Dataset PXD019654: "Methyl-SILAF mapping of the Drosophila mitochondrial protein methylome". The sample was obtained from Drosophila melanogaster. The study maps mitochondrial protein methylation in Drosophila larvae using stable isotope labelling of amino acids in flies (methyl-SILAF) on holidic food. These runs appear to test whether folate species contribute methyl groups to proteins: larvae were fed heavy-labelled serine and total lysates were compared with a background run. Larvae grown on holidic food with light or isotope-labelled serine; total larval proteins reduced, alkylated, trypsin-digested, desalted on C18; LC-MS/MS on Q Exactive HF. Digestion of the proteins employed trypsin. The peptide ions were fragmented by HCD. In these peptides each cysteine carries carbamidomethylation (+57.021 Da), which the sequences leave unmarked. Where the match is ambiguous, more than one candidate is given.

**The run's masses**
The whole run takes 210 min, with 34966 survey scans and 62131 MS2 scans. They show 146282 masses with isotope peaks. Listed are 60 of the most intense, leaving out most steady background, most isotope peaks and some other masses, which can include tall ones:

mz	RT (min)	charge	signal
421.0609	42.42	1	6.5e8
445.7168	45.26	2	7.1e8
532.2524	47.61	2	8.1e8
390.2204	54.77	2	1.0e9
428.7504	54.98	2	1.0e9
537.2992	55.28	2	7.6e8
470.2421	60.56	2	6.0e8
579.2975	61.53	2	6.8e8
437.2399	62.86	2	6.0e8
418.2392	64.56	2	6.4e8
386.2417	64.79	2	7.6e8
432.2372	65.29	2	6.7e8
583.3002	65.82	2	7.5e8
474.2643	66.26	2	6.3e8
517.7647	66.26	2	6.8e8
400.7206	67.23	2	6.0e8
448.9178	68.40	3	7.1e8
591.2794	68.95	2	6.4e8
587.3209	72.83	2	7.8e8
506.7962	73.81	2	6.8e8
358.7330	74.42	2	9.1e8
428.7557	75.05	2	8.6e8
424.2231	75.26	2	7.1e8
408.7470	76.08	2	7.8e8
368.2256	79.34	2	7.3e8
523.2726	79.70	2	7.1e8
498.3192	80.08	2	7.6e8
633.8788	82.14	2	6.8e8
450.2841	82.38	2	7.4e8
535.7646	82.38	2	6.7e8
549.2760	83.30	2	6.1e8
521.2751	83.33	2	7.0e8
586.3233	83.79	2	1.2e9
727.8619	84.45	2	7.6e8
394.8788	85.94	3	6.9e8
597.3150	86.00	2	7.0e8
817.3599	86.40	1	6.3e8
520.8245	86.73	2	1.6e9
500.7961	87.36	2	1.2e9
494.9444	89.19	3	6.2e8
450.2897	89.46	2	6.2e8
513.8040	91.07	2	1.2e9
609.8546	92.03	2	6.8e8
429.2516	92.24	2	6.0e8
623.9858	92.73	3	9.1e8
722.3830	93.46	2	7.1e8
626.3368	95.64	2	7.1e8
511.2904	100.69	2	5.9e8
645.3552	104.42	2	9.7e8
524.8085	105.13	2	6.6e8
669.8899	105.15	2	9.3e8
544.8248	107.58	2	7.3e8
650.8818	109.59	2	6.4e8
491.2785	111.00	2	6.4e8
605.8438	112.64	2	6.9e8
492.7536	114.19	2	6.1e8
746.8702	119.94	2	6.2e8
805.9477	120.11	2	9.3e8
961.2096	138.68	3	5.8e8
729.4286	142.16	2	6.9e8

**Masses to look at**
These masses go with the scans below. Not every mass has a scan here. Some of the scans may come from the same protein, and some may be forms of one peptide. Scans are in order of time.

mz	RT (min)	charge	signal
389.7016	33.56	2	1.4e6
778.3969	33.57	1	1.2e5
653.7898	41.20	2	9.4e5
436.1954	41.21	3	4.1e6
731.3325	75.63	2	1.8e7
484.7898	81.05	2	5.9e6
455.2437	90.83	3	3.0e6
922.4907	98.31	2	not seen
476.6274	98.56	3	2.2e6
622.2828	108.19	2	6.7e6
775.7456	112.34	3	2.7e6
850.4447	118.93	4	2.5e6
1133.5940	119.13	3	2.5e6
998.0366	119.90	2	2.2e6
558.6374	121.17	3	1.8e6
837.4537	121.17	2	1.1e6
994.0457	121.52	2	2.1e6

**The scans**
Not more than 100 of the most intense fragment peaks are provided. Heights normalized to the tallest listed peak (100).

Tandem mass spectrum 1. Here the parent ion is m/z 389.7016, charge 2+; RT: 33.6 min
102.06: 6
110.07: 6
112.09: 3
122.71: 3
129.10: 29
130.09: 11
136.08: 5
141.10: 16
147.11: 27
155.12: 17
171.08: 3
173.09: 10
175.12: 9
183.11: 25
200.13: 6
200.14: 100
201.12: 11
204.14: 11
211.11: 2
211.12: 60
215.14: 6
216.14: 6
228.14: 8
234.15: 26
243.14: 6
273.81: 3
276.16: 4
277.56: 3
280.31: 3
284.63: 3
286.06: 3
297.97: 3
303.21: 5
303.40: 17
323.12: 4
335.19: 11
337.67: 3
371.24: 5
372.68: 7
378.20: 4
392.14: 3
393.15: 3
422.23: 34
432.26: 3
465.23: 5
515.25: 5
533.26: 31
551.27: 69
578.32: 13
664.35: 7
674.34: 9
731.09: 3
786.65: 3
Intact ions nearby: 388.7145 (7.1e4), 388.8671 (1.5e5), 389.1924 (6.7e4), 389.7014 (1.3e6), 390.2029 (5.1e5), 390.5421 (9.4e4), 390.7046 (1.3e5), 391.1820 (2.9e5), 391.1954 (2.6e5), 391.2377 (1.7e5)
Ion assignments:
147.11 y1 +K
234.15 y2 +S
335.19 y3 +T
422.23 y4 +S
551.27 y5 +E
664.35 y6 +I
228.14 b2 +NI
129.10 y1-H2O
130.09 y1-NH3
216.14 y2-H2O
533.26 y5-H2O
211.11 b2-NH3
200.14 a2
215.14 int. IE-CO
243.14 int. IE
102.06 Imm-E
Ranked matches:
  NIESTSK (almost certain)

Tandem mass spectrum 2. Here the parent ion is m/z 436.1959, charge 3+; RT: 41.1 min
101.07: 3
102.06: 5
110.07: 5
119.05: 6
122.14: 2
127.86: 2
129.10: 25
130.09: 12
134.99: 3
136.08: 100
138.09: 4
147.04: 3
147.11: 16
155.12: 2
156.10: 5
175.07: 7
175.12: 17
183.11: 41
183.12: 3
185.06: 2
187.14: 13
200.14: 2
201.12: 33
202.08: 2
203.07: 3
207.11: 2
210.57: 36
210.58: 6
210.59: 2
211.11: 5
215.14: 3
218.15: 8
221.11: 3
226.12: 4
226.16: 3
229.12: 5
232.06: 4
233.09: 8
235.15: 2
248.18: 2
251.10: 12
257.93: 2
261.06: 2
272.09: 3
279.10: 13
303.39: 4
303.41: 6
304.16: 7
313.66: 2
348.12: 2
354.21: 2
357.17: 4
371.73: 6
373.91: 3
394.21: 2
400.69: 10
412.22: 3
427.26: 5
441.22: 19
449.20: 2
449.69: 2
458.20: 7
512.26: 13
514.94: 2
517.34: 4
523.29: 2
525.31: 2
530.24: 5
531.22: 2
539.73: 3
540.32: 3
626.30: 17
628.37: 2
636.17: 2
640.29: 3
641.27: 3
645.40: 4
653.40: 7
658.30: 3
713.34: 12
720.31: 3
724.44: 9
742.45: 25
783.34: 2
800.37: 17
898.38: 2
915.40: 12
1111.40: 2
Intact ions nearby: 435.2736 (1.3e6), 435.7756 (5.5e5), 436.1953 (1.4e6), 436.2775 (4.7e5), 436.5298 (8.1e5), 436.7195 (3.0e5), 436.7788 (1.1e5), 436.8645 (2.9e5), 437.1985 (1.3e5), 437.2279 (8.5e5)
Ion assignments:
175.12 y1 +R
304.16 y2 +E
441.22 y3 +H
221.11 y3++
512.26 y4 +A
626.30 y5 +N
313.66 y5++
713.34 y6 +S
357.17 y6++
800.37 y7 +S
400.69 y7++
915.40 y8 +D
458.20 y8++
539.73 y9++ +Y
229.12 b2 +EV
783.34 y7-NH3
449.20 y8-H2O++
449.69 y8-NH3++
531.22 y9-NH3++
211.11 b2-H2O
102.06 a1
201.12 a2
175.07 int. SS
185.06 int. DS-H2O
202.08 int. SN
203.07 int. DS
251.10 int. YD-CO
279.10 int. YD
110.07 Imm-H
136.08 Imm-Y
Ranked matches:
  EVYDSSNAHER (almost certain)

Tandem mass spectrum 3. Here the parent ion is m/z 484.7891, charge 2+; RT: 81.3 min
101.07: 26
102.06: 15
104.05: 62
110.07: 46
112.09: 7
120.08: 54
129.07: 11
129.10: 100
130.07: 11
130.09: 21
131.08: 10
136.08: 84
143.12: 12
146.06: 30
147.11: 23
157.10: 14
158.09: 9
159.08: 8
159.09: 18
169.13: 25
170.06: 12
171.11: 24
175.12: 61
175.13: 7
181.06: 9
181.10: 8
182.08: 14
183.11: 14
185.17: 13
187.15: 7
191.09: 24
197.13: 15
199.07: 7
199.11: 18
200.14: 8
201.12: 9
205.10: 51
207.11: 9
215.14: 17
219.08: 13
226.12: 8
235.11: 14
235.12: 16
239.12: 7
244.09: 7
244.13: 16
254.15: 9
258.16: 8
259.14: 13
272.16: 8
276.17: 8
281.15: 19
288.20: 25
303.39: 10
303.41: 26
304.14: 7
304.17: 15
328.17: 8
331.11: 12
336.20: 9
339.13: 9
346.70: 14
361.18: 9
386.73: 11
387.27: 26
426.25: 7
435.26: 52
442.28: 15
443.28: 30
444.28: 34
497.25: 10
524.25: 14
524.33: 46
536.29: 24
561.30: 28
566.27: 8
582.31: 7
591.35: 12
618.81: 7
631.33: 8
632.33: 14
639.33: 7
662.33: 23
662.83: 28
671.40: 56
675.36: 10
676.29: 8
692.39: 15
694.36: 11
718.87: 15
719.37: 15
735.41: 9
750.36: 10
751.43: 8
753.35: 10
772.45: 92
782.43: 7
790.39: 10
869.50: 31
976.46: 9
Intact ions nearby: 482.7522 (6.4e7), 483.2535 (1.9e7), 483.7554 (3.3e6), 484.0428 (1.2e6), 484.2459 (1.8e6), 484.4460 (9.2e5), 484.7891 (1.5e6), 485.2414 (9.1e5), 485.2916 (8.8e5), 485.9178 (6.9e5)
Ion assignments:
175.12 y1 +R
288.20 y2 +I
387.27 y3 +V
524.33 y4 +H
671.40 y5 +F
336.20 y5++
772.45 y6 +T
386.73 y6++
869.50 y7 +P
435.26 y7++
197.13 b2 +VP
582.31 b5 +TFH
158.09 y1-NH3
426.25 y7-H2O++
169.13 a2
110.07 Imm-H
112.09 Imm-R-NH3
120.08 Imm-F
Ranked matches:
  VPTFHVIR (almost certain)

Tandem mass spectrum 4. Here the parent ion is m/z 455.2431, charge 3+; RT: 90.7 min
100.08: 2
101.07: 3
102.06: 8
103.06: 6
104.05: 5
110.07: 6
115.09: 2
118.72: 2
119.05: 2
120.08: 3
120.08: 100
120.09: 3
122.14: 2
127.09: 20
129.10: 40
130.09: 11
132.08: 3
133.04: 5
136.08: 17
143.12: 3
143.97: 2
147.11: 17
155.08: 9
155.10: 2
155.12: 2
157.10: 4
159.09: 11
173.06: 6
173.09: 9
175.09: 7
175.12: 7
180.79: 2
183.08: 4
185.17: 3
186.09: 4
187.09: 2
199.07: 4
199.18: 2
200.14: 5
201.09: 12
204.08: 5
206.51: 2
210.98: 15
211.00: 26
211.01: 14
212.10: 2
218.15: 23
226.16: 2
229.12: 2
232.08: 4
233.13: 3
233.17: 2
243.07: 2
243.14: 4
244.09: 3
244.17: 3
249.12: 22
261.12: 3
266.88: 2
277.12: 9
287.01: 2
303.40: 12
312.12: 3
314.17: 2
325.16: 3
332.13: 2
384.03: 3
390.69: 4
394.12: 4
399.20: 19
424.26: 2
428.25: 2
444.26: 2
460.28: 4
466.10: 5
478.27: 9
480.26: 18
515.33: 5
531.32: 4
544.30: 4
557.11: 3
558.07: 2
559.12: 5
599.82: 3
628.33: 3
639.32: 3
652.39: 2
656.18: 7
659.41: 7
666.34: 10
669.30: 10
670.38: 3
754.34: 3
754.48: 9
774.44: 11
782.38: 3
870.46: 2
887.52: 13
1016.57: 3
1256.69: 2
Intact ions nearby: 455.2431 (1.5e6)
Ion assignments:
147.11 y1 +K
218.15 y2 +A
460.28 y4 +LE
531.32 y5 +A
659.41 y6 +K
774.44 y7 +D
887.52 y8 +L
444.26 y8++
1016.57 y9 +E
544.30 y10++ +A
277.12 b2 +FE
129.10 y1-H2O
130.09 y1-NH3
200.14 y2-H2O
599.82 y11-H2O++
249.12 a2
314.17 int. AEL
428.25 int. LDKA
102.06 Imm-E
120.08 Imm-F
Ranked matches:
  FEAELDKALEAK (almost certain)

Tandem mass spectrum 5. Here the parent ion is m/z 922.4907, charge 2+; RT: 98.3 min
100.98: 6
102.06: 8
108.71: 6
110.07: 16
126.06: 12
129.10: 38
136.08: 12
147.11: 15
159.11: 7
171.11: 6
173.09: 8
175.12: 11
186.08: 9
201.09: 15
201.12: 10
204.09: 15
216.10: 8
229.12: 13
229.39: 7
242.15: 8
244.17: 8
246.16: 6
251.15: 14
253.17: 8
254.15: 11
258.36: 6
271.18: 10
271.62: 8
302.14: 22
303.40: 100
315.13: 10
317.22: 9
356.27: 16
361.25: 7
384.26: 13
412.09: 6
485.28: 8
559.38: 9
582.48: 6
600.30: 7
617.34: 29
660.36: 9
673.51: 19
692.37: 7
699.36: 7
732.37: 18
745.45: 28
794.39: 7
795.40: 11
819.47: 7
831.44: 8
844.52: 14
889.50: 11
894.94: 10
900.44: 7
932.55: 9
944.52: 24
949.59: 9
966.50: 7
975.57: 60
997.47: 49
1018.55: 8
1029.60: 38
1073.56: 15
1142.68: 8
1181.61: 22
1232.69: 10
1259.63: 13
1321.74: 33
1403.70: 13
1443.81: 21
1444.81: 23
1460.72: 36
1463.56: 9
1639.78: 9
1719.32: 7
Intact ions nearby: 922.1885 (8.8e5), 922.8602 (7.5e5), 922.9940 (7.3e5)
Ion assignments:
175.12 y1 +R
617.34 y6
732.37 y7 +D
831.44 y8 +V
944.52 y9 +L
1073.56 y10 +E
1259.63 y11 +W
1403.70 y13 +GS
1460.72 y14 +G
271.18 b3 +KAA
384.26 b4 +I
253.17 b3-H2O
254.15 b3-NH3
356.27 a4
102.06 Imm-E
Ranked matches:
  KAAIGGSWELVDSQGAVR (almost certain)

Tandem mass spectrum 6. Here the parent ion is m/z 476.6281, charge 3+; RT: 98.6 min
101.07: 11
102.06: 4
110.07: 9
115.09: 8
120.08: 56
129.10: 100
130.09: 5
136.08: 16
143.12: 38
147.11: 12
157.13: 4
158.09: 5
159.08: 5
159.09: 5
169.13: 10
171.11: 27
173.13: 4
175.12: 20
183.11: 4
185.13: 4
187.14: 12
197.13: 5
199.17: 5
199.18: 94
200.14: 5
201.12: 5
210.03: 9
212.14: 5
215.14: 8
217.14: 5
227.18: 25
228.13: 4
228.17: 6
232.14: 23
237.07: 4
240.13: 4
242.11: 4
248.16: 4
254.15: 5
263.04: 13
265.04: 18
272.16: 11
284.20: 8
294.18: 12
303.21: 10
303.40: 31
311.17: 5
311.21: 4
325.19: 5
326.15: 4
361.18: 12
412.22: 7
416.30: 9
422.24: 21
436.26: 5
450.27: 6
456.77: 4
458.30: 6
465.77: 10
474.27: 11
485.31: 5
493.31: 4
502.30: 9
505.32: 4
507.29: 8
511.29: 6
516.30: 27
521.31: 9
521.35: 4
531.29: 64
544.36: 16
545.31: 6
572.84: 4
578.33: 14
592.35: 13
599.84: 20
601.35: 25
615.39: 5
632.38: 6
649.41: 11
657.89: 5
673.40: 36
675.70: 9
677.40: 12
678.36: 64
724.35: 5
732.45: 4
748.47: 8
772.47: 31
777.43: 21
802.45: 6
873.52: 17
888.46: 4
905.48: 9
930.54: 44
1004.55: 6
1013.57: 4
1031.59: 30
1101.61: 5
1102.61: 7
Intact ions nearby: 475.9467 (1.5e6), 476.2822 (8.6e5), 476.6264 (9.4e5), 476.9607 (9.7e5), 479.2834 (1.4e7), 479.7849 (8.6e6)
Ion assignments:
147.11 y1 +K
303.21 y2 +R
416.30 y3 +I
544.36 y4 +Q
673.40 y5 +E
772.47 y6 +V
873.52 y7 +T
930.54 y8 +G
465.77 y8++
1031.59 y9 +T
516.30 y9++
572.84 y10++ +L
601.35 y11++ +G
657.89 y12++ +L
227.18 b2 +LL
284.20 b3 +G
129.10 y1-H2O
130.09 y1-NH3
200.14 y3-NH3++
456.77 y8-H2O++
1013.57 y9-H2O
507.29 y9-H2O++
592.35 y11-H2O++
632.38 b12-H2O++
199.18 a2
254.15 int. GLT-H2O
272.16 int. GLT
101.07 Imm-Q
102.06 Imm-E
Ranked matches:
  LLGLTGTVEQIRK (almost certain)

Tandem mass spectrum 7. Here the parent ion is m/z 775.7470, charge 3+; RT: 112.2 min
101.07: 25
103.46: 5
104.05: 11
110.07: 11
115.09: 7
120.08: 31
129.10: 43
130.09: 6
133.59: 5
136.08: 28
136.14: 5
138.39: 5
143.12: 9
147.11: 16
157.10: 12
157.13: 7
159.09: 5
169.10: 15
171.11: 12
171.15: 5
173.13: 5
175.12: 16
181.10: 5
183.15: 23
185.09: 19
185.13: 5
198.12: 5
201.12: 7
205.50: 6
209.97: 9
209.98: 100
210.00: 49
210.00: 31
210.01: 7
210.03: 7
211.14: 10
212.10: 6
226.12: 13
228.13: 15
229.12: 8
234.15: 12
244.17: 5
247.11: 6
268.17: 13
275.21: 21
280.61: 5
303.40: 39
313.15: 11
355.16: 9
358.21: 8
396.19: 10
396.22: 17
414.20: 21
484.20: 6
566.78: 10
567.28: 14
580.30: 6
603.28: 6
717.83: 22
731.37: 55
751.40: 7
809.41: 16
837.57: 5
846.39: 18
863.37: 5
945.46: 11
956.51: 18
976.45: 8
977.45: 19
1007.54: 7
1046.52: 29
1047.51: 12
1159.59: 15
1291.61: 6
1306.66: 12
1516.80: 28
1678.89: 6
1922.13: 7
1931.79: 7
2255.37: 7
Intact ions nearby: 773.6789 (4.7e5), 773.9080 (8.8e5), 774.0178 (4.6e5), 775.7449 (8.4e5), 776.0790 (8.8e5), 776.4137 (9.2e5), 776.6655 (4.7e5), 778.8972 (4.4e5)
Ion assignments:
147.11 y1 +K
234.15 y2 +S
731.37 y6
846.39 y7 +D
945.46 y8 +V
1046.52 y9 +T
1159.59 y10 +I
580.30 y10++
1306.66 y11 +F
1516.80 y13 +PI
956.51 y17++
185.09 b2 +SP
313.15 b3 +Q
414.20 b4 +T
809.41 b8
129.10 y1-H2O
130.09 y1-NH3
396.19 b4-H2O
157.10 a2
268.17 int. PAV
358.21 int. PIF
396.22 int. PAVQ
101.07 Imm-Q
120.08 Imm-F
Ranked matches:
  SPQTPAVQPIFITVDPERDSK (almost certain)

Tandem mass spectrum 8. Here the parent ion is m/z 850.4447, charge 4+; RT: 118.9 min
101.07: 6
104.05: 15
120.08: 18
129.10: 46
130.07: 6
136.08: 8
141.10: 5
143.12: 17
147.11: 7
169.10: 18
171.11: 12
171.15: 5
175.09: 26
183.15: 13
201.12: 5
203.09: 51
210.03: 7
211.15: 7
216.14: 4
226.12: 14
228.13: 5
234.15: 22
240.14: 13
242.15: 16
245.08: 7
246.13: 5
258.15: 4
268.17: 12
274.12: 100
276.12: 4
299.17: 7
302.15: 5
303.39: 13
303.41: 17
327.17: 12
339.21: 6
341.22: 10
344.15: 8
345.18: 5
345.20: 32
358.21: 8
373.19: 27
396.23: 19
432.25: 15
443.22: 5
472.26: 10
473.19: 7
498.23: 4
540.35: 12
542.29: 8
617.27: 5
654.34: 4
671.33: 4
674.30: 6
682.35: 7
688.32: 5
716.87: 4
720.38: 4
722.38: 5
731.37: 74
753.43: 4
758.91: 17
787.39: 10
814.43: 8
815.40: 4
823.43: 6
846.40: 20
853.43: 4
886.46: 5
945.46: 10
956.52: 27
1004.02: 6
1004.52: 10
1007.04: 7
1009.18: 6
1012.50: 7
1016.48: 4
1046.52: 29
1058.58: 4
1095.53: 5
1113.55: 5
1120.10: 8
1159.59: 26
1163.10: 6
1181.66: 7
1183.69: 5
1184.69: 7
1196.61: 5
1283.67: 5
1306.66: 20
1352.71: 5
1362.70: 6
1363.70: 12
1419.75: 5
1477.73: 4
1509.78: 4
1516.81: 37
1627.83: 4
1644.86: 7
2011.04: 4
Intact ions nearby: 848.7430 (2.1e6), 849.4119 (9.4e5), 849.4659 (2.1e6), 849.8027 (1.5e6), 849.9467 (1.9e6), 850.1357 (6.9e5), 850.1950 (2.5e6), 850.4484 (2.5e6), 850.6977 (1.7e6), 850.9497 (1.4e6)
Ion assignments:
147.11 y1 +K
234.15 y2 +S
175.09 y3++ +D
169.10 y4+++ +R
731.37 y6 +PE
846.40 y7 +D
945.46 y8 +V
1046.52 y9 +T
1159.59 y10 +I
1306.66 y11 +F
1419.75 y12 +I
1516.81 y13 +P
758.91 y13++
1644.86 y14 +Q
956.52 y17++ +PAV
1007.04 y18++ +T
1163.10 y21++ +SPQ
203.09 b2 +MA
274.12 b3 +A
373.19 b4 +V
472.26 b5 +V
815.40 b8 +DEV
129.10 y1-H2O
216.14 y2-H2O
1627.83 y14-NH3
814.43 y14-NH3++
246.13 a3
345.20 a4
143.12 int. AV-CO
171.11 int. AV
183.15 int. PI-CO
201.12 int. TV
211.15 int. PI
226.12 int. PQ
228.13 int. VQ
240.14 int. EK-H2O
242.15 int. AAV
245.08 int. DE
258.15 int. EK
268.17 int. PAV
299.17 int. AVQ
327.17 int. PQT
339.21 int. QPI
341.22 int. AAVV
344.15 int. VDE
345.18 int. EKS
358.21 int. PIF
396.23 int. PAVQ
443.22 int. VVDE
473.19 int. DEVE
498.23 int. DPER
101.07 Imm-Q
104.05 Imm-M
120.08 Imm-F
Ranked matches:
  MAAVVDEVEKSPQTPAVQPIFITVDPERDSK with an M+2 precursor (highly likely)

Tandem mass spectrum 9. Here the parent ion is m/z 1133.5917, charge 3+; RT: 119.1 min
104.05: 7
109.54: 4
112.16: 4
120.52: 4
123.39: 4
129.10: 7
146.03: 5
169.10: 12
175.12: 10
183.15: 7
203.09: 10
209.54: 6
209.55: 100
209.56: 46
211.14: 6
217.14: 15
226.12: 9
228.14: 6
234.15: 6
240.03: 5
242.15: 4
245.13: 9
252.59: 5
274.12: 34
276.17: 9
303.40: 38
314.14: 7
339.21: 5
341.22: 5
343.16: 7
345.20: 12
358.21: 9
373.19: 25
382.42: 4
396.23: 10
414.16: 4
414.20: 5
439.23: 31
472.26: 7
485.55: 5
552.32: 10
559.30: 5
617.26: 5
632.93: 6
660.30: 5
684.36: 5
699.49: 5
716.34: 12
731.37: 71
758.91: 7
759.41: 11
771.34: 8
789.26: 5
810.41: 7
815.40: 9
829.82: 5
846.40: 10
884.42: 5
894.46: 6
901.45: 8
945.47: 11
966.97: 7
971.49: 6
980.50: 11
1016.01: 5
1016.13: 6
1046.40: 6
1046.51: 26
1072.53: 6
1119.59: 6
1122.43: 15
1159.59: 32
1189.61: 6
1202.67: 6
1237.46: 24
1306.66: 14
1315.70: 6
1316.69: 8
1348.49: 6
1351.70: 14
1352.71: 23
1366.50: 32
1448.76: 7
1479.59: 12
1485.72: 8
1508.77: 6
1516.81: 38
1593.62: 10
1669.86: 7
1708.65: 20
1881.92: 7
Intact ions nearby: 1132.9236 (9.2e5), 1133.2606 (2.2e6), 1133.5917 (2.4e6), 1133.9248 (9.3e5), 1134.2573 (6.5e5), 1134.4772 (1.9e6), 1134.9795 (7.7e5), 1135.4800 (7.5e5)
Ion assignments:
234.15 y2 +SK
731.37 y6
846.40 y7 +D
945.47 y8 +V
1046.51 y9 +T
1306.66 y11 +FI
1516.81 y13 +PI
758.91 y13++
203.09 b2 +MA
274.12 b3 +A
373.19 b4 +V
472.26 b5 +V
716.34 b7 +DE
815.40 b8 +V
1072.53 b10 +EK
1159.59 b11 +S
1485.72 b14 +PQT
1119.59 b21++
129.10 y1-H2O
980.50 b19-H2O++
345.20 a4
242.15 int. AAV
339.21 int. QPI
341.22 int. AAVV
358.21 int. PIF
396.23 int. PAVQ
414.20 int. SPQT
104.05 Imm-M
759.41 y13++ isotope
Ranked matches:
  MAAVVDEVEKSPQTPAVQPIFITVDPERDSK with an M+2 precursor (almost certain)

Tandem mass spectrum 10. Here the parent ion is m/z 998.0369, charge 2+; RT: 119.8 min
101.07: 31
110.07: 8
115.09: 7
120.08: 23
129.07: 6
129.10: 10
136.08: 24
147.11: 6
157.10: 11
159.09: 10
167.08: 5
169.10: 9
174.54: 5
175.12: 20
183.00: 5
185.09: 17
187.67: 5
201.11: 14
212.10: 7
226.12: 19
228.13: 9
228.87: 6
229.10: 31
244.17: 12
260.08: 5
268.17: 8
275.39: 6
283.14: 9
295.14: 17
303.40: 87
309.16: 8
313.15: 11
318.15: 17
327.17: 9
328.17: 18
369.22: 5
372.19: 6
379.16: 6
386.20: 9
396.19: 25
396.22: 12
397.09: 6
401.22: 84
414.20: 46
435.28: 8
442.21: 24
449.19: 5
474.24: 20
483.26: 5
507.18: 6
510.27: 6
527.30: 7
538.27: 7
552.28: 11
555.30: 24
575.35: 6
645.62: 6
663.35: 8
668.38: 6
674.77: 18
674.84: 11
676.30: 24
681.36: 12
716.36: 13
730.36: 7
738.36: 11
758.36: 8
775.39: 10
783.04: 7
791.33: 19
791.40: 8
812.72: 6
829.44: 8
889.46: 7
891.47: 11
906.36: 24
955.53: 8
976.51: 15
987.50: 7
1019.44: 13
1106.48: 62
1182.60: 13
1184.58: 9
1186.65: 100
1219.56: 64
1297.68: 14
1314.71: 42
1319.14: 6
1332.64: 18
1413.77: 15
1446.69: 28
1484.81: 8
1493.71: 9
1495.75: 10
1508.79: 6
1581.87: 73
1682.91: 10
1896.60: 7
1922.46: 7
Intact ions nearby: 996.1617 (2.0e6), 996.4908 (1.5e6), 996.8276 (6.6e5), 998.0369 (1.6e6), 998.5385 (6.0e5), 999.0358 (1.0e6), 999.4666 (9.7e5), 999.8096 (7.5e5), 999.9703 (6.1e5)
Against scan 7, the neutral mass is about 330.16 Da lighter. The peaks in common include that scan's b2, b3 and b4. Moved by the same mass: that scan's y6 to 401.22 (y3 here), y9 to 716.36 (y6 here), y10 to 829.44 (y7 here), y11 to 976.51 (y8 here), y13 to 1186.65 (y10 here).
Ion assignments:
175.12 y1 +R
401.22 y3 +PE
716.36 y6 +TVD
829.44 y7 +I
976.51 y8 +F
1186.65 y10 +PI
1314.71 y11 +Q
1413.77 y12 +V
1484.81 y13 +A
1581.87 y14 +P
1682.91 y15 +T
185.09 b2 +SP
313.15 b3 +Q
414.20 b4 +T
681.36 b7 +PAV
1297.68 y11-NH3
167.08 b2-H2O
295.14 b3-H2O
396.19 b4-H2O
663.35 b7-H2O
791.40 b8-H2O
157.10 a2
386.20 a4
268.17 int. PAV
309.16 int. PQT-H2O
327.17 int. PQT
369.22 int. TPAV
396.22 int. PAVQ
101.07 Imm-Q
120.08 Imm-F
Ranked matches:
  SPQTPAVQPIFITVDPER (almost certain)
Another precursor seems to contribute: GYPMVNIISIDDSDANNR (2+), giving b3 318.15, b4 449.19, y4 474.24, y6 676.30, b7 775.39, y7 791.33, y8 906.36, y9 1019.44, y10 1106.48, y11 1219.56, y12 1332.64, y13 1446.69

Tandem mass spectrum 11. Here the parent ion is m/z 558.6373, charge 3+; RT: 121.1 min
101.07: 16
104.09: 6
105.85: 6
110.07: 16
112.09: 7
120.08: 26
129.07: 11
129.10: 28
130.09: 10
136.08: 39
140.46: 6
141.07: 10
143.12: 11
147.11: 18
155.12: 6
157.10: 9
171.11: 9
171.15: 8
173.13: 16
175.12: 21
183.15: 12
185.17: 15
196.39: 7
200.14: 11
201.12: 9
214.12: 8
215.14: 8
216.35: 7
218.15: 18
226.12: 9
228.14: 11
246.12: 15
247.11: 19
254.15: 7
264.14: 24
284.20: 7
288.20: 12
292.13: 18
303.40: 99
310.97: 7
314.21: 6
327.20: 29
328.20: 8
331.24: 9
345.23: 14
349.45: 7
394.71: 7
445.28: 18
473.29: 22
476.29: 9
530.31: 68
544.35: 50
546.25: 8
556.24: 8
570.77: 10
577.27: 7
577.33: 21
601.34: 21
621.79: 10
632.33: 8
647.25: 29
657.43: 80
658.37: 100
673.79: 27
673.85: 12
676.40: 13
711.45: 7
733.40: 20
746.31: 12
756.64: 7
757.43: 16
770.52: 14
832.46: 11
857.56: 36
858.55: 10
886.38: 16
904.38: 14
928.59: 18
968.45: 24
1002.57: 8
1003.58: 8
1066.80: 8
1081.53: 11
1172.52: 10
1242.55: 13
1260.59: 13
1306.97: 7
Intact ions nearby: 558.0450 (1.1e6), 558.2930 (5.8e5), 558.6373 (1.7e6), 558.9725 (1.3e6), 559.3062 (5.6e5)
Ion assignments:
147.11 y1 +K
218.15 y2 +A
331.24 y3 +I
445.28 y4 +N
544.35 y5 +V
657.43 y6 +L
770.52 y7 +I
857.56 y8 +S
928.59 y9 +A
647.25 b5
746.31 b6 +V
904.38 b8 +AS
129.10 y1-H2O
130.09 y1-NH3
200.14 y2-H2O
201.12 y2-NH3
314.21 y3-NH3
226.12 b2-H2O
886.38 b8-H2O
327.20 int. LVN
101.07 Imm-Q
Ranked matches:
  DKDQCVASILVNIAK (almost certain)

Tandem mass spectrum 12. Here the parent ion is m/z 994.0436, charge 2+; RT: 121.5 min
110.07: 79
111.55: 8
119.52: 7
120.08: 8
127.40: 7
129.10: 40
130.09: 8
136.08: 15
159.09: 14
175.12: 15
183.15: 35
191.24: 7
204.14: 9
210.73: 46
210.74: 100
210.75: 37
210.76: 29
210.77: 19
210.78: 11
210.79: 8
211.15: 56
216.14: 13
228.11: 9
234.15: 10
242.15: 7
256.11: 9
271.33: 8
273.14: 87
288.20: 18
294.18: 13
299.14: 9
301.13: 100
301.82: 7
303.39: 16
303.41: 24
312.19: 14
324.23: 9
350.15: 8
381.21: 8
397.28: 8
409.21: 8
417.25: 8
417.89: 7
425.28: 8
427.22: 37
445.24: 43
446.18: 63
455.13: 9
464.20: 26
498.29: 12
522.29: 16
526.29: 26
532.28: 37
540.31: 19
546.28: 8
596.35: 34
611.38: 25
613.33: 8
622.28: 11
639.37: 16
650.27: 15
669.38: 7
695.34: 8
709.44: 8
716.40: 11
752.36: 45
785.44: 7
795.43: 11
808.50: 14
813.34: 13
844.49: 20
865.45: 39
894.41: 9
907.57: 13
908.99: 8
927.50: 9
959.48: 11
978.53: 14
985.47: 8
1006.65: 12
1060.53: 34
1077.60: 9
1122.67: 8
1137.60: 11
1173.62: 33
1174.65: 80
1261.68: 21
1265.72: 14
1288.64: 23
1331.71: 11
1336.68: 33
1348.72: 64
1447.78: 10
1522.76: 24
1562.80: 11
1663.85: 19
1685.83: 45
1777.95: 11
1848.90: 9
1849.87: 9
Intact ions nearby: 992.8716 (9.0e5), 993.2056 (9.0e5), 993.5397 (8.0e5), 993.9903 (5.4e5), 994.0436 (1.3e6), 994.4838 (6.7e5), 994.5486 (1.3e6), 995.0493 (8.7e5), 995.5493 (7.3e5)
Ion assignments:
234.15 y2 +SK
445.24 y4 +PN
532.28 y5 +S
695.34 y6 +Y
752.36 y7 +G
865.45 y8 +L
978.53 y9 +I
1077.60 y10 +V
1174.65 y11 +P
1261.68 y12 +S
1348.72 y13 +S
1447.78 y14 +V
1562.80 y15 +D
1663.85 y16 +T
211.15 b2 +LP
324.23 b3 +L
425.28 b4 +T
540.31 b5 +D
639.37 b6 +V
129.10 y1-H2O
130.09 y1-NH3
216.14 y2-H2O
522.29 b5-H2O
795.43 b8-H2O
183.15 a2
397.28 a4
611.38 a6
294.18 int. PLT-H2O
299.14 int. SPN
312.19 int. PLT
427.22 int. PLTD
526.29 int. PLTDV
613.33 int. PLTDVS
136.08 Imm-Y
Ranked matches:
  LPLTDVSSPVILGYSPNSK (almost certain)

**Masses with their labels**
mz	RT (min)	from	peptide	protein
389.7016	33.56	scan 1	NIESTSK	Pmi
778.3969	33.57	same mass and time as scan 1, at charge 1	NIESTSK	Pmi
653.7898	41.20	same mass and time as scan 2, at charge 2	EVYDSSNAHER	Pmi
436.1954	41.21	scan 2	EVYDSSNAHER	Pmi
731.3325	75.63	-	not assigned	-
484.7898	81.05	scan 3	VPTFHVIR	Pmi
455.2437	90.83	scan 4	FEAELDKALEAK	Pmi
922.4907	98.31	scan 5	KAAIGGSWELVDSQGAVR	Scox
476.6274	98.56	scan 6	LLGLTGTVEQIRK	Scox
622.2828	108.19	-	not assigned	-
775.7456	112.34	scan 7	SPQTPAVQPIFITVDPERDSK	Scox
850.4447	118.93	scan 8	MAAVVDEVEKSPQTPAVQPIFITVDPERDSK with an M+2 precursor	Scox
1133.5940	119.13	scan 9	MAAVVDEVEKSPQTPAVQPIFITVDPERDSK with an M+2 precursor	Scox
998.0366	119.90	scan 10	SPQTPAVQPIFITVDPER	Scox
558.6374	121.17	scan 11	DKDQCVASILVNIAK	Scox
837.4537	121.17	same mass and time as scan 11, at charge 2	DKDQCVASILVNIAK	Scox
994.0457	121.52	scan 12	LPLTDVSSPVILGYSPNSK	Pmi

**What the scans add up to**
- Scans 1, 2, 3, 4 and 12: 5 peptides of Transmembrane protein 11 homolog, mitochondrial (Pmi, Q8IQ56). These scans cover residues 5-42 and 130-148 of its 182 residues.
- Scans 5, 6, 7, 8, 9, 10 and 11: 6 peptides of AT19154p (Scox, Q9VMX4). These scans cover residues 77-94, 124-154, 168-180 and 226-240 of its 251 residues.